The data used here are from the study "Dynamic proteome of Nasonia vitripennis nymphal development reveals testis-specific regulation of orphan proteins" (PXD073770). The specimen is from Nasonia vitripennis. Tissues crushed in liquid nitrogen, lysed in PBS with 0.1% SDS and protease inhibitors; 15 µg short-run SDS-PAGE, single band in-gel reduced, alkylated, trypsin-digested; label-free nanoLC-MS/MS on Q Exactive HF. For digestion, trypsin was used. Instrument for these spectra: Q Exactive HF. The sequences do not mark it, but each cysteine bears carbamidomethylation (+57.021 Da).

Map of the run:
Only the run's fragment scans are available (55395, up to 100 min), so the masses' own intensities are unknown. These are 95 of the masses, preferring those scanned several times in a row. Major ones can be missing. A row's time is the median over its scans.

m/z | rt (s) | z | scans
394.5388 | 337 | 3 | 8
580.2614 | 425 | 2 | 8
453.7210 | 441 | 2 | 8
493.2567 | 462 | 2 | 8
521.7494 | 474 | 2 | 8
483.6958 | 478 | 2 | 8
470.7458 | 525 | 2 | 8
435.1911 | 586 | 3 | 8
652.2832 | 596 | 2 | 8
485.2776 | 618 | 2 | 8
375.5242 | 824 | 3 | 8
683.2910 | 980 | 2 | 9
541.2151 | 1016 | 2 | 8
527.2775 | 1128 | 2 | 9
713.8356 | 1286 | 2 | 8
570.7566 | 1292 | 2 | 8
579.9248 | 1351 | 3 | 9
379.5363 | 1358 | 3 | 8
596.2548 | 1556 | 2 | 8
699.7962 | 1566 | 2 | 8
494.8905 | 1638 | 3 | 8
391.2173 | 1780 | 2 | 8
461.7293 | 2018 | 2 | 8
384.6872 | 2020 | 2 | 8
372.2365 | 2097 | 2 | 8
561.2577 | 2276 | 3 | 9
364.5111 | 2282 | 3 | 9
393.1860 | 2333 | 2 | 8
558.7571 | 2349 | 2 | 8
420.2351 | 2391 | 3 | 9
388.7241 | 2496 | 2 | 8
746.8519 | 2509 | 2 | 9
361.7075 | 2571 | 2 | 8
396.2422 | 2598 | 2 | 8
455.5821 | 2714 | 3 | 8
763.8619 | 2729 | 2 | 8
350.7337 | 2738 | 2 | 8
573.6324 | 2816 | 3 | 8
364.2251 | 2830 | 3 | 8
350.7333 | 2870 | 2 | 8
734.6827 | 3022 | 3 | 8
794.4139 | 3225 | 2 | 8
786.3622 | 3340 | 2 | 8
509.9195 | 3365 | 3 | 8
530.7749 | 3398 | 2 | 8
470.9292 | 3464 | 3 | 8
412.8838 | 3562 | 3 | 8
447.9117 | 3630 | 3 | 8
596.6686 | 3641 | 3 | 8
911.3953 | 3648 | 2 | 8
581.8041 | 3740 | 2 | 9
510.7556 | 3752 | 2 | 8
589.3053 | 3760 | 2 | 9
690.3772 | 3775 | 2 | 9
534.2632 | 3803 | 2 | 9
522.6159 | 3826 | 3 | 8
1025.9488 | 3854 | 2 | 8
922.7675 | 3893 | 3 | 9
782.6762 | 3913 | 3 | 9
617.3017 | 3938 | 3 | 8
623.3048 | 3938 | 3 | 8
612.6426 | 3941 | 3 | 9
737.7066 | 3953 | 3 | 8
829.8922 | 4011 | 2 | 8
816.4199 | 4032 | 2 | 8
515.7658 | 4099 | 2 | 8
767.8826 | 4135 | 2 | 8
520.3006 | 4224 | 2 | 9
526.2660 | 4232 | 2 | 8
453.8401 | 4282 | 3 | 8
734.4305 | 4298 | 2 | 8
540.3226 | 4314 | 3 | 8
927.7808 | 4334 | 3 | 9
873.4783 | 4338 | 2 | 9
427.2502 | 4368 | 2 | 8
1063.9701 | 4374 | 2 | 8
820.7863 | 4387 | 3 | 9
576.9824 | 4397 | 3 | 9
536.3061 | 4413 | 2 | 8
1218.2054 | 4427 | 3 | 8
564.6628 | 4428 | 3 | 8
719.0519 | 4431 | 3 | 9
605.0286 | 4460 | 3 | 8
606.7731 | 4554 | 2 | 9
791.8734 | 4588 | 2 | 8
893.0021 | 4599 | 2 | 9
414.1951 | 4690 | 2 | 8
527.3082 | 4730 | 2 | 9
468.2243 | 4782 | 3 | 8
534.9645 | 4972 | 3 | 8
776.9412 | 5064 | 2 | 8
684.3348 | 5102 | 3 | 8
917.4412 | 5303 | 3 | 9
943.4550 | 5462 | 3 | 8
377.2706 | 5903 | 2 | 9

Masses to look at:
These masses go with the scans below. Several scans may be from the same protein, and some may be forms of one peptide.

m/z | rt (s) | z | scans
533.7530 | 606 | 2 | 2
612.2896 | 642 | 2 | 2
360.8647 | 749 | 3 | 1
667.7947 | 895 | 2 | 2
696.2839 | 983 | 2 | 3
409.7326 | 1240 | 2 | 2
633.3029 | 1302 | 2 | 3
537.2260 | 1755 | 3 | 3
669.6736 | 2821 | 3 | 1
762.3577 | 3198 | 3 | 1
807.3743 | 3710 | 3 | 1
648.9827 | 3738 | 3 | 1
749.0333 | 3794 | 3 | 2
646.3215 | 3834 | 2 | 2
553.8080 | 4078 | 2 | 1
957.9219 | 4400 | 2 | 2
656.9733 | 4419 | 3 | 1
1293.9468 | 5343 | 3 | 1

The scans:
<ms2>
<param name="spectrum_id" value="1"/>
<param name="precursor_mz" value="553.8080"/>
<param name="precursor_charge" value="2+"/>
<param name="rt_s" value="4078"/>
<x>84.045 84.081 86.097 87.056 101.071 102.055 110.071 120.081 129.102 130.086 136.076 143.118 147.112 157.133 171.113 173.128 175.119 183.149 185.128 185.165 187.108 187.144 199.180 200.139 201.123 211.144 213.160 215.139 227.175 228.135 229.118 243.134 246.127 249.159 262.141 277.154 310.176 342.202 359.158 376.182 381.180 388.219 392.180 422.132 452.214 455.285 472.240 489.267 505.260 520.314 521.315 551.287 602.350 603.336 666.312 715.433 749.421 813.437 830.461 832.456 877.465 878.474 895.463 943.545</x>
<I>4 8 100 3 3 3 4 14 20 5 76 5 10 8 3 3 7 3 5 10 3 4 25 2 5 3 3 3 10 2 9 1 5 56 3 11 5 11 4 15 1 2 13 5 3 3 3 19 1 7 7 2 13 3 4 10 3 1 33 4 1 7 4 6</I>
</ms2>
Interpretation: YLDLIINDK
Confidence: 99%
Could also be: n/a
Source protein: Lysine--tRNA ligase (100114247, A0A7M7IQY8)
Assigned peaks:
147.112 → y(1)
262.141 → y(2)
376.182 → y(3)
489.267 → y(4)
602.350 → y(5)
715.433 → y(6)
830.461 → y(7)
943.545 → y(8)
277.154 → b(2)
392.180 → b(3)
505.260 → b(4)
129.102 → y(1)-H2O
130.086 → y(1)-NH3
359.158 → y(3)-NH3
472.240 → y(4)-NH3
813.437 → y(7)-NH3
249.159 → a(2)
199.180 → internal LI-CO
200.139 → internal IN-CO
201.123 → internal LD-CO
227.175 → internal LI
228.135 → internal IN
229.118 → internal LD
342.202 → internal LDL
455.285 → internal LDLI
84.081 → imm K-NH3
86.097 → imm L/I
87.056 → imm N
136.076 → imm Y
Probably co-isolated: EYM[Oxidation]VNNLIDVASM[Oxidation]K, 3+, precursor 553.60. Ions: y(3) 381.180, y(4) 452.214, y(5) 551.287, y(6) 666.312

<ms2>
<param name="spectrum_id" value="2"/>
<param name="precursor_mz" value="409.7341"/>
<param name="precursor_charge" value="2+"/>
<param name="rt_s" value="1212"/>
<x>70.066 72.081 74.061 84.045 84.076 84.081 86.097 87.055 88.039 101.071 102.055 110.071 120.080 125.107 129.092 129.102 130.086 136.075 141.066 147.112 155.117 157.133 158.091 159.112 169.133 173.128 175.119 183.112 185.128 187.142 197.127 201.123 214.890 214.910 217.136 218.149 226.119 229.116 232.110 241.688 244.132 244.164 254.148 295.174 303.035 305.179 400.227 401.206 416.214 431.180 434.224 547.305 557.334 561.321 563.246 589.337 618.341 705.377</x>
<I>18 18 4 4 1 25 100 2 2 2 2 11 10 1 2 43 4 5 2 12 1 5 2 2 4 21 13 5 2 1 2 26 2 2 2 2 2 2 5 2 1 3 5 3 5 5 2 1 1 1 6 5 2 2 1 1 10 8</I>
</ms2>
Interpretation: LSAIESAK
Confidence: 99%
Could also be: n/a
Source protein: Uncharacterized protein (A0A7M7GM27)
Assigned peaks:
147.112 → y(1)
218.149 → y(2)
305.179 → y(3)
434.224 → y(4)
547.305 → y(5)
618.341 → y(6)
705.377 → y(7)
201.123 → b(2)
129.102 → y(1)-H2O
130.086 → y(1)-NH3
416.214 → y(4)-H2O
183.112 → b(2)-H2O
254.148 → b(3)-H2O
173.128 → a(2)
244.164 → a(3)
157.133 → internal AI-CO
185.128 → internal AI
84.045 → imm E-H2O
84.081 → imm K-NH3
86.097 → imm L/I
102.055 → imm E

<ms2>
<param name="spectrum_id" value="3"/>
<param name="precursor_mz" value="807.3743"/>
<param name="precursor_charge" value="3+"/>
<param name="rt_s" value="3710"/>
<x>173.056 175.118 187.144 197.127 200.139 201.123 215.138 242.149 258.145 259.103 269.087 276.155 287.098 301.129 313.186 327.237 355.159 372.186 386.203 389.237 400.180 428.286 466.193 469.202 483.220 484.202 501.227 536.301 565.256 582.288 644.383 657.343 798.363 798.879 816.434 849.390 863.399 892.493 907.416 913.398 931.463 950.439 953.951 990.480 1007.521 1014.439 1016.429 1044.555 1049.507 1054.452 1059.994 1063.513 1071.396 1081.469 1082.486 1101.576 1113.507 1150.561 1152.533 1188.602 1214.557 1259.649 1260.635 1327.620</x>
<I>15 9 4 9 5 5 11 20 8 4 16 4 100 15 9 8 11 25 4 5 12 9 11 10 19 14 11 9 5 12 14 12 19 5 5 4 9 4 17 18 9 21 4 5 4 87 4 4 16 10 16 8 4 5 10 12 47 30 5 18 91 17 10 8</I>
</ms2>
Interpretation: YHPDGEGGEEVEIDFTPPFKR picked at isotope +1
Confidence: 85%
Could also be: n/a
Source protein: Lysine--tRNA ligase (100114247, A0A7M7IQY8)
Assigned peaks:
175.118 → y(1)
644.383 → y(5)
892.493 → y(7)
1007.521 → y(8)
953.951 → y(17)^2
1059.994 → y(19)^2
301.129 → b(2)
1071.396 → b(10)
990.480 → y(8)-NH3

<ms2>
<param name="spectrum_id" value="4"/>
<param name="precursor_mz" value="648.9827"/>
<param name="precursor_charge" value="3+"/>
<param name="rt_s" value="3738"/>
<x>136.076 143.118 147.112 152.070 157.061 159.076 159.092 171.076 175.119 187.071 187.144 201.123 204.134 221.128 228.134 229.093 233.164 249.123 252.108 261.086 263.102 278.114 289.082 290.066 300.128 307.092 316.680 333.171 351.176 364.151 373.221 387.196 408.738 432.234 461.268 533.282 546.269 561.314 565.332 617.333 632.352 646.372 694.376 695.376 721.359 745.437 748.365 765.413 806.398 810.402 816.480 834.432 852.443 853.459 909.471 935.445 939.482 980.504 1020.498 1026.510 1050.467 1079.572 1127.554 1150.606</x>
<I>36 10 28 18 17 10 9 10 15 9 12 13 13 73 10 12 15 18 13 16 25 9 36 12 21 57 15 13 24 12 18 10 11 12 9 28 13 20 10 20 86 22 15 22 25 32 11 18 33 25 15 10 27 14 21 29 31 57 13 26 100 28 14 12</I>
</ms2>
Interpretation: unknown
Some peaks fit a peptide that may have been co-isolated: HNVPIALATSSSAESFALK, 3+, precursor 648.35. Ions: y(1) 147.112, b(2) 252.108, b(3) 351.176, b(5) 561.314, y(5) 565.332, b(6) 632.352, y(6) 694.376, b(7) 745.437, y(7) 765.413, y(8) 852.443, y(9) 939.482, y(10) 1026.510, y(11) 1127.554

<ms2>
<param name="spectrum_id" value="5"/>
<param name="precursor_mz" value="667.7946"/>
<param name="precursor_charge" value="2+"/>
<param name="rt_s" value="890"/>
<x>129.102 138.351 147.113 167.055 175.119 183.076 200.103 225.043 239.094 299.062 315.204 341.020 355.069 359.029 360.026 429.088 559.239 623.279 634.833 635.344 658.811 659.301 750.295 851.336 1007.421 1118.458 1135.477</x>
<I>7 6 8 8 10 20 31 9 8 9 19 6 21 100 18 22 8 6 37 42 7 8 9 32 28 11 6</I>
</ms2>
Interpretation: AQQGVTDCCPAK
Confidence: 99%
Could also be: n/a
Source protein: Deltamethrin resistance protein prag01 domain-containing protein (100679289, A0A7M7GHJ7)
Assigned peaks:
147.113 → y(1)
315.204 → y(3)
750.295 → y(6)
851.336 → y(7)
1007.421 → y(9)
1135.477 → y(10)
200.103 → b(2)
129.102 → y(1)-H2O
1118.458 → y(10)-NH3
559.239 → y(10)-H2O^2
623.279 → y(11)-H2O^2
183.076 → b(2)-NH3

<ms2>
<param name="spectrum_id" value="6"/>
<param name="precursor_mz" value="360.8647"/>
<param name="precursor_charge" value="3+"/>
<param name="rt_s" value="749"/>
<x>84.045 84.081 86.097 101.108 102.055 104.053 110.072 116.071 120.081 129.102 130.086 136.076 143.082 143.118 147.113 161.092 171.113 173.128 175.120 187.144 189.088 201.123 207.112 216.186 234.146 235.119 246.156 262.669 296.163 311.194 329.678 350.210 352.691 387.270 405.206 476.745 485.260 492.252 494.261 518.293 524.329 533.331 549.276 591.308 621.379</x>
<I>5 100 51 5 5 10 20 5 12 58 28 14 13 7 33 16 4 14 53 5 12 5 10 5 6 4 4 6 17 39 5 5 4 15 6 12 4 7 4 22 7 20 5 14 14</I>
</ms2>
Interpretation: KDSEPHVLR
Confidence: 99%
Could also be: n/a
Source protein: Uncharacterized protein (A0A7M7GM27)
Assigned peaks:
175.120 → y(1)
387.270 → y(3)
524.329 → y(4)
262.669 → y(4)^2
621.379 → y(5)
311.194 → y(5)^2
476.745 → y(8)^2
101.108 → a(1)
84.045 → imm E-H2O
84.081 → imm K-NH3
86.097 → imm L/I
102.055 → imm E
110.072 → imm H

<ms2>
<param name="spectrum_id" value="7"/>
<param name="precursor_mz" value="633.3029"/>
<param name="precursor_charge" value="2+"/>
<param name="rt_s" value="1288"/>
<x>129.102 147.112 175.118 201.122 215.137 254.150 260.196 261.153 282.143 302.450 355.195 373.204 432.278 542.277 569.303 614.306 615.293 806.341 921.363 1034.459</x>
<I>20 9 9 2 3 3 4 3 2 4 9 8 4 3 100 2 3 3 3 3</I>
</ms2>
Interpretation: no reliable match

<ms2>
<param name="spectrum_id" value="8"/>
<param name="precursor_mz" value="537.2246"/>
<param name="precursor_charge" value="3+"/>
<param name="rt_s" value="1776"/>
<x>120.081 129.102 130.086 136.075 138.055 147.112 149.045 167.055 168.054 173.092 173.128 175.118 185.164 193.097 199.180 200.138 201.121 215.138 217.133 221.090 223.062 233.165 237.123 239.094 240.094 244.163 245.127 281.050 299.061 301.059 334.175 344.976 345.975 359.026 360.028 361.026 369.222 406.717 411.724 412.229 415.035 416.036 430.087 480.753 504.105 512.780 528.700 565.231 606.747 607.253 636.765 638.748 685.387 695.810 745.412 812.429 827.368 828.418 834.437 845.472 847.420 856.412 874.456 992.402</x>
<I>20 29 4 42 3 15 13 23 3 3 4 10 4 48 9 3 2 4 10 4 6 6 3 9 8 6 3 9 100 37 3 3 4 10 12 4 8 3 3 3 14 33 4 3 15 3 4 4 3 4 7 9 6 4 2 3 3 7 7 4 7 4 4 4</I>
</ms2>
Interpretation: no reliable match

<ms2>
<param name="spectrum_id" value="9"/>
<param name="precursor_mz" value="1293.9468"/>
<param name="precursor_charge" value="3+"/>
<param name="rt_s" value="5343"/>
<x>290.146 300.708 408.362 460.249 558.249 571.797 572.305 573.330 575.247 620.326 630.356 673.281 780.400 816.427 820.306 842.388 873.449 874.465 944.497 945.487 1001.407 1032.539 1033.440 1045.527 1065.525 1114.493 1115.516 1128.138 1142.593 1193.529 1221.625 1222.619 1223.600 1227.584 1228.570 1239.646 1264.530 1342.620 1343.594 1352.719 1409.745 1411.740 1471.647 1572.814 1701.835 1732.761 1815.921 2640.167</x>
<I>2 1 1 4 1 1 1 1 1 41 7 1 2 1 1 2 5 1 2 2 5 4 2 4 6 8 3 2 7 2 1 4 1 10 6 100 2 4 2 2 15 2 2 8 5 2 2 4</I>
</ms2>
Interpretation: DKAAGDDEAQLIDENFCTALEYGLPPTAGWGIGIDR picked at isotope +1
Confidence: 98%
Could also be: n/a
Source protein: Lysine--tRNA ligase (100114247, A0A7M7IQY8)
Assigned peaks:
290.146 → y(2)
460.249 → y(4)
573.330 → y(5)
630.356 → y(6)
816.427 → y(7)
873.449 → y(8)
944.497 → y(9)
1045.527 → y(10)
1142.593 → y(11)
571.797 → y(11)^2
1239.646 → y(12)
620.326 → y(12)^2
1352.719 → y(13)
1409.745 → y(14)
1572.814 → y(15)
1701.835 → y(16)
558.249 → b(6)
673.281 → b(7)
1001.407 → b(10)
1114.493 → b(11)
1227.584 → b(12)
1342.620 → b(13)
1471.647 → b(14)
1732.761 → b(16)
2640.167 → b(24)
1221.625 → y(12)-H2O
1222.619 → y(12)-NH3
1065.525 → y(20)-NH3^2

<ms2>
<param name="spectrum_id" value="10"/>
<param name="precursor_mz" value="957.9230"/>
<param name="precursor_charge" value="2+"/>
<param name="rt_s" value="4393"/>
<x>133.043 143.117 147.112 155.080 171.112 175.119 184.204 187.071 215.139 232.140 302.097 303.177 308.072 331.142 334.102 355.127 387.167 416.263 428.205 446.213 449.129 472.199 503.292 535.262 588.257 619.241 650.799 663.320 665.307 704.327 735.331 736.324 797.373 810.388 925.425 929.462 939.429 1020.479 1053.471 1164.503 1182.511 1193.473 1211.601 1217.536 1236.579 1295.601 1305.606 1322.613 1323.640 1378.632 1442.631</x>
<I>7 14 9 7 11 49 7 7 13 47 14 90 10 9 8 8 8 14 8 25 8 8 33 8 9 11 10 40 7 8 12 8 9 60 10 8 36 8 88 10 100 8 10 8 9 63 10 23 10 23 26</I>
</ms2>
Interpretation: VADGEM[Oxidation]LENEFCSIAGR picked at isotope +1
Confidence: 99%
Could also be: n/a
Source protein: Lysine--tRNA ligase (100114247, A0A7M7IQY8)
Assigned peaks:
175.119 → y(1)
232.140 → y(2)
303.177 → y(3)
416.263 → y(4)
503.292 → y(5)
663.320 → y(6)
810.388 → y(7)
939.429 → y(8)
1053.471 → y(9)
1182.511 → y(10)
1295.601 → y(11)
1442.631 → y(12)
171.112 → b(2)
472.199 → b(5)
619.241 → b(6)
1164.503 → y(10)-H2O
1378.632 → y(12)-CH4SO
143.117 → a(2)
925.425 → parent-CH4SO^2
187.071 → internal AD
302.097 → internal DGE
449.129 → internal DGEM[Oxidation]
133.043 → imm C(cam)

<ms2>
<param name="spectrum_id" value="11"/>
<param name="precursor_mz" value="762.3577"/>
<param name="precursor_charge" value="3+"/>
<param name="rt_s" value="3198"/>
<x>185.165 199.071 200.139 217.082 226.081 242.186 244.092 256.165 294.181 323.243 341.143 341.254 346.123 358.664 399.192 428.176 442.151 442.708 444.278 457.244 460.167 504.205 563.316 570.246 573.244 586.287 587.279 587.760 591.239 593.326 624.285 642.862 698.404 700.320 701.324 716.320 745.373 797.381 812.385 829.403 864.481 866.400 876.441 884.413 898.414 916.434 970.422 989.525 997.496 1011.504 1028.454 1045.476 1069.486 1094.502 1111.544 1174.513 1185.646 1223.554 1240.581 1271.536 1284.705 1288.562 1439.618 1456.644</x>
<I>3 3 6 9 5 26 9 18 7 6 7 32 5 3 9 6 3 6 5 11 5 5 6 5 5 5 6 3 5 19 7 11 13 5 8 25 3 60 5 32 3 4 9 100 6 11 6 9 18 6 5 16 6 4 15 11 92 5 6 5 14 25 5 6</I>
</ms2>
Interpretation: KESAGNEISEENISPNEYFK
Confidence: 99%
Could also be: n/a
Source protein: Lysine--tRNA ligase (100114247, A0A7M7IQY8)
Assigned peaks:
294.181 → y(2)
457.244 → y(3)
586.287 → y(4)
700.320 → y(5)
797.381 → y(6)
399.192 → y(6)^2
884.413 → y(7)
442.708 → y(7)^2
997.496 → y(8)
1111.544 → y(9)
1240.581 → y(10)
1456.644 → y(12)
587.279 → b(6)
716.320 → b(7)
358.664 → b(7)^2
829.403 → b(8)
916.434 → b(9)
1045.476 → b(10)
1174.513 → b(11)
587.760 → b(11)^2
1288.562 → b(12)
701.324 → b(13)^2
866.400 → y(7)-H2O
1094.502 → y(9)-NH3
1223.554 → y(10)-NH3
1439.618 → y(12)-NH3
570.246 → b(6)-NH3
812.385 → b(8)-NH3
898.414 → b(9)-H2O
1028.454 → b(10)-NH3
1271.536 → b(12)-NH3
199.071 → internal ES-H2O
217.082 → internal ES
226.081 → internal NE-H2O
244.092 → internal NE
341.143 → internal PNE
346.123 → internal SEE
428.176 → internal SPNE
460.167 → internal SEEN
504.205 → internal PNEY

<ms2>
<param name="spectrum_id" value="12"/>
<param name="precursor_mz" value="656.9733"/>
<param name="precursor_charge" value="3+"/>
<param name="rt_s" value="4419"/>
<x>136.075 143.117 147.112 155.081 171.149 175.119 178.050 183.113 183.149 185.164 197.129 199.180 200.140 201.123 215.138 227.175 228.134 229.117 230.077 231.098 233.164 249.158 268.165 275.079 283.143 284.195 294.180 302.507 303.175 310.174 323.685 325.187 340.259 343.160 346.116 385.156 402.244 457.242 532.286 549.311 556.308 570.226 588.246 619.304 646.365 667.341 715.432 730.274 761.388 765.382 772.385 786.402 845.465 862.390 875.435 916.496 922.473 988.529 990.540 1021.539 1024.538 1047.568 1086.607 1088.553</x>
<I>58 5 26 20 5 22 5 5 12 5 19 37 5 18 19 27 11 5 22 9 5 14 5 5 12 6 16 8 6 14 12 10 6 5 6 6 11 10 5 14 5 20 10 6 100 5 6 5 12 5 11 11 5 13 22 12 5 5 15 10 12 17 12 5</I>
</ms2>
Interpretation: EICNAYTELNDPFVQR
Confidence: 99%
Could also be: n/a
Source protein: Lysine--tRNA ligase (100114247, A0A7M7IQY8)
Assigned peaks:
175.119 → y(1)
303.175 → y(2)
402.244 → y(3)
549.311 → y(4)
646.365 → y(5)
323.685 → y(5)^2
761.388 → y(6)
875.435 → y(7)
988.529 → y(8)
588.246 → b(5)
532.286 → y(4)-NH3
385.156 → b(3)-H2O
570.226 → b(5)-H2O
215.138 → a(2)
343.160 → internal LND
346.116 → internal CNA
136.075 → imm Y

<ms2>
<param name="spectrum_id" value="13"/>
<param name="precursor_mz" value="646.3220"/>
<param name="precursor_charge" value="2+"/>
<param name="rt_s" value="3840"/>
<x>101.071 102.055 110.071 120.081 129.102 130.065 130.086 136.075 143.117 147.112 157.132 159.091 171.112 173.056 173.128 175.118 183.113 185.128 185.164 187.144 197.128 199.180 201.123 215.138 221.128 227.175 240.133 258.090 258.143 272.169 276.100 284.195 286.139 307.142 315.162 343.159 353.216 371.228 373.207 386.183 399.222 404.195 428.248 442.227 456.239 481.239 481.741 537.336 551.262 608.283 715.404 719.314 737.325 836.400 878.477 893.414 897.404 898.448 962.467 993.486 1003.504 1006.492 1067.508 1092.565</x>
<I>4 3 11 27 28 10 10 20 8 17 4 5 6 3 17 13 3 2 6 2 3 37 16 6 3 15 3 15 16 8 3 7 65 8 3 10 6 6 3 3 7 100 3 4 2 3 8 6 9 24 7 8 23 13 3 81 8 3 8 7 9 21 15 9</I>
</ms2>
Interpretation: GDIIGVEGFPCK
Confidence: 99%
Could also be: n/a
Source protein: Lysine--tRNA ligase (100114247, A0A7M7IQY8)
Assigned peaks:
147.112 → y(1)
307.142 → y(2)
404.195 → y(3)
551.262 → y(4)
608.283 → y(5)
737.325 → y(6)
836.400 → y(7)
893.414 → y(8)
1006.492 → y(9)
173.056 → b(2)
286.139 → b(3)
399.222 → b(4)
456.239 → b(5)
129.102 → y(1)-H2O
130.086 → y(1)-NH3
386.183 → y(3)-H2O
719.314 → y(6)-H2O
258.143 → a(3)
371.228 → a(4)
428.248 → a(5)
143.117 → internal IG-CO
171.112 → internal IG
199.180 → internal II-CO
227.175 → internal II
258.090 → internal PC
284.195 → internal IIG
343.159 → internal GVEG
102.055 → imm E
120.081 → imm F

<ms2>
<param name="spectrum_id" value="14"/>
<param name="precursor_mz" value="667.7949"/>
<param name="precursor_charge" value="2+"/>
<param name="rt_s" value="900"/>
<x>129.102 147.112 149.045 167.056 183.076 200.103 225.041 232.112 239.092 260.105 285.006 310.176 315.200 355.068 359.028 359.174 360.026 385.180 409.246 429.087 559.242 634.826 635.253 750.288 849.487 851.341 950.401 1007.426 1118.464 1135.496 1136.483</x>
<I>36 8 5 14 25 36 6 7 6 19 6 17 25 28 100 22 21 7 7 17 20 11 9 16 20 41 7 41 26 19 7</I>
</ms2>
The same precursor as scan 5 and at about the same time. The peaks in common include scan 5's b(2), y(1), y(3), y(6), y(7), y(9) and y(10).
Interpretation: AQQGVTDCCPAK
Confidence: 99%
Could also be: n/a
Source protein: Deltamethrin resistance protein prag01 domain-containing protein (100679289, A0A7M7GHJ7)
Assigned peaks:
147.112 → y(1)
315.200 → y(3)
635.253 → y(5)
750.288 → y(6)
851.341 → y(7)
950.401 → y(8)
1007.426 → y(9)
1135.496 → y(10)
200.103 → b(2)
385.180 → b(4)
129.102 → y(1)-H2O
1118.464 → y(10)-NH3
559.242 → y(10)-H2O^2
183.076 → b(2)-NH3

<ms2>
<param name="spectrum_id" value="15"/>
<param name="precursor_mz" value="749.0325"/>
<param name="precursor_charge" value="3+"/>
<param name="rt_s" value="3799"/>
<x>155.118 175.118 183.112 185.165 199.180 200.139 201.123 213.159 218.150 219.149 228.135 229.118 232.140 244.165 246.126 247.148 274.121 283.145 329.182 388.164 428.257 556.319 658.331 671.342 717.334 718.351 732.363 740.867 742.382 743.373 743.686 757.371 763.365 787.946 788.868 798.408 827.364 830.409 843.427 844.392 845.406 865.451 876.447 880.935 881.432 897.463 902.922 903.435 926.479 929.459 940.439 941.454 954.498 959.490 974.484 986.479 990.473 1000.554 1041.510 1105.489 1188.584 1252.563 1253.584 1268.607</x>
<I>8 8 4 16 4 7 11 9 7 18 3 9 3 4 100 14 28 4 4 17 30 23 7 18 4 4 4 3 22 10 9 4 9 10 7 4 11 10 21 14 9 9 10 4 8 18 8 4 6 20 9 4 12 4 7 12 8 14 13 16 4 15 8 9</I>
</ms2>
Interpretation: CINPTFIM[Oxidation]DHPQIM[Oxidation]SPLAK
Confidence: 90%
Could also be: n/a
Source protein: Lysine--tRNA ligase (100114247, A0A7M7IQY8)
Assigned peaks:
218.150 → y(2)
1000.554 → y(9)
830.409 → y(14)^2
880.935 → y(15)^2
929.459 → y(16)^2
986.479 → y(17)^2
274.121 → b(2)
388.164 → b(3)
200.139 → y(2)-H2O
201.123 → y(2)-NH3
798.408 → y(14)-CH4SO^2
897.463 → y(16)-CH4SO^2
246.126 → a(2)

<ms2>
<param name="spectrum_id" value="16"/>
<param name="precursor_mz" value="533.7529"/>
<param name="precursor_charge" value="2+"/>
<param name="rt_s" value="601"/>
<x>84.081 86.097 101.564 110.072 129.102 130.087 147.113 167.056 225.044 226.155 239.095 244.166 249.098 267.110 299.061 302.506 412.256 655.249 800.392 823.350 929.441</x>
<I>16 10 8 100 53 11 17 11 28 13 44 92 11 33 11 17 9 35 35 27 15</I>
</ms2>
Interpretation: HEVECPAPK
Confidence: 99%
Could also be: n/a
Source protein: Lysine--tRNA ligase (100114247, A0A7M7IQY8)
Assigned peaks:
147.113 → y(1)
244.166 → y(2)
412.256 → y(4)
800.392 → y(7)
929.441 → y(8)
267.110 → b(2)
655.249 → b(5)
823.350 → b(7)
129.102 → y(1)-H2O
130.087 → y(1)-NH3
226.155 → y(2)-H2O
249.098 → b(2)-H2O
84.081 → imm K-NH3
110.072 → imm H

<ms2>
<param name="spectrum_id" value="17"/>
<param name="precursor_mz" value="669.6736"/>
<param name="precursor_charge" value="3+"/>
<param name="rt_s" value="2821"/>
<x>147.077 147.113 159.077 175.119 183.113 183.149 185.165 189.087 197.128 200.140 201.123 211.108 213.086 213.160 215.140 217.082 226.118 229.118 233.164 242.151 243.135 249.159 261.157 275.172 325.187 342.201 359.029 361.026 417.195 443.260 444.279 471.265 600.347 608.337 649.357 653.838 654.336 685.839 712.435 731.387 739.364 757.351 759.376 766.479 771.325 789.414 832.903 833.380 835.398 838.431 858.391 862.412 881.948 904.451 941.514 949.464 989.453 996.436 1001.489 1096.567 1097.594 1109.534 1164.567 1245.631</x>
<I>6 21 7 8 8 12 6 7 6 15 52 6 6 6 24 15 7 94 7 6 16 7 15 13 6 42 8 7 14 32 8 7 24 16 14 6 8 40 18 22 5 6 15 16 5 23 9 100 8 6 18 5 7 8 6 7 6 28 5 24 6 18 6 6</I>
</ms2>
Interpretation: EVLFFPAM[Oxidation]KPDDPNKNK picked at isotope +1
Confidence: 85%
Could also be: n/a
Source protein: Lysine--tRNA ligase (100114247, A0A7M7IQY8)
Assigned peaks:
147.113 → y(1)
261.157 → y(2)
600.347 → y(5)
685.839 → y(12)^2
759.376 → y(13)^2
832.903 → y(14)^2
229.118 → b(2)
342.201 → b(3)
653.838 → y(12)-CH4SO^2
211.108 → b(2)-H2O
471.265 → b(4)-H2O
201.123 → a(2)
654.336 → y(12)-CH4SO^2+i

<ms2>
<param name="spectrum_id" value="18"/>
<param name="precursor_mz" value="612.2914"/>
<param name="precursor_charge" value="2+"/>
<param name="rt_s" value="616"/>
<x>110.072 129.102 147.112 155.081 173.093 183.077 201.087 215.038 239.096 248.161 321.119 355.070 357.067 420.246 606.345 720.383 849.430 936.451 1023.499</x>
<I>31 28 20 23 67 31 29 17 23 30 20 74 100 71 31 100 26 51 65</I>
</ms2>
Interpretation: EASSENSVATTK
Confidence: 99%
Could also be: n/a
Source protein: Uncharacterized protein (A0A7M7GM27)
Assigned peaks:
147.112 → y(1)
248.161 → y(2)
420.246 → y(4)
606.345 → y(6)
720.383 → y(7)
849.430 → y(8)
936.451 → y(9)
1023.499 → y(10)
201.087 → b(2)
129.102 → y(1)-H2O
183.077 → b(2)-H2O
173.093 → a(2)

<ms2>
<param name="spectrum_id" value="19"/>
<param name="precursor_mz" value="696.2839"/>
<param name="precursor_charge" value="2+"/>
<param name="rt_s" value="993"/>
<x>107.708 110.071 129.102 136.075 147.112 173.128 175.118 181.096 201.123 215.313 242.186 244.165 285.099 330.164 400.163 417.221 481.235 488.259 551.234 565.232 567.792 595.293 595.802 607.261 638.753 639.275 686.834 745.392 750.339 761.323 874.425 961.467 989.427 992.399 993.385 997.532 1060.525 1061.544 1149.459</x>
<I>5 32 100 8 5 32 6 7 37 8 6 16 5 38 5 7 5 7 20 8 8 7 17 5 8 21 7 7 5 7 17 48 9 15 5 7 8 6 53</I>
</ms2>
Interpretation: none found
Some peaks fit a peptide that may have been co-isolated: SLEVSEEKANQR, 2+, precursor 695.35. Ions: y(1) 175.118, b(2) 201.123, b(3) 330.164, y(3) 417.221, y(4) 488.259, y(6) 745.392, y(8) 961.467

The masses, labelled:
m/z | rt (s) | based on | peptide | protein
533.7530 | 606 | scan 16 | HEVECPAPK | Lysine--tRNA ligase (A0A7M7IQY8)
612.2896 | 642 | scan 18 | EASSENSVATTK | Uncharacterized protein (A0A7M7GM27)
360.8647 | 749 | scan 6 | KDSEPHVLR | Uncharacterized protein (A0A7M7GM27)
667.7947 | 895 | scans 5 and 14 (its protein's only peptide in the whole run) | AQQGVTDCCPAK | Deltamethrin resistance protein prag01 domain-containing protein (A0A7M7GHJ7) (rests on one peptide)
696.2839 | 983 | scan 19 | no label | -
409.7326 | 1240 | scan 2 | LSAIESAK | Uncharacterized protein (A0A7M7GM27)
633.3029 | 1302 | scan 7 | no label | -
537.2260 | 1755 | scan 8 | no label | -
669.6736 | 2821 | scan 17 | EVLFFPAM[Oxidation]KPDDPNKNK picked at isotope +1 | Lysine--tRNA ligase (A0A7M7IQY8)
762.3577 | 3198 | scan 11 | KESAGNEISEENISPNEYFK | Lysine--tRNA ligase (A0A7M7IQY8)
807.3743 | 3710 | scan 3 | YHPDGEGGEEVEIDFTPPFKR picked at isotope +1 | Lysine--tRNA ligase (A0A7M7IQY8)
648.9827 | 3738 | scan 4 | no label | -
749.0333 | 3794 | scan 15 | CINPTFIM[Oxidation]DHPQIM[Oxidation]SPLAK | Lysine--tRNA ligase (A0A7M7IQY8)
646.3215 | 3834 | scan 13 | GDIIGVEGFPCK | Lysine--tRNA ligase (A0A7M7IQY8)
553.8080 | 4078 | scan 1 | YLDLIINDK | Lysine--tRNA ligase (A0A7M7IQY8)
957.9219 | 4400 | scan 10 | VADGEM[Oxidation]LENEFCSIAGR picked at isotope +1 | Lysine--tRNA ligase (A0A7M7IQY8)
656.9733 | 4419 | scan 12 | EICNAYTELNDPFVQR | Lysine--tRNA ligase (A0A7M7IQY8)
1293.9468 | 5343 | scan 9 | DKAAGDDEAQLIDENFCTALEYGLPPTAGWGIGIDR picked at isotope +1 | Lysine--tRNA ligase (A0A7M7IQY8)

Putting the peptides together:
- Scans 1, 3, 9, 10, 11, 12, 13, 15, 16 and 17: 10 peptides of Lysine--tRNA ligase (100114247, A0A7M7IQY8). These scans cover residues 74-93, 131-147, 195-206, 247-255, 389-409, 446-454, 472-490, 510-525, 534-569 and 582-598 of its 614 residues.
- Scans 2, 6 and 18: 3 peptides of Uncharacterized protein (A0A7M7GM27). These scans cover residues 22-29, 62-73 and 82-90 of its 127 residues.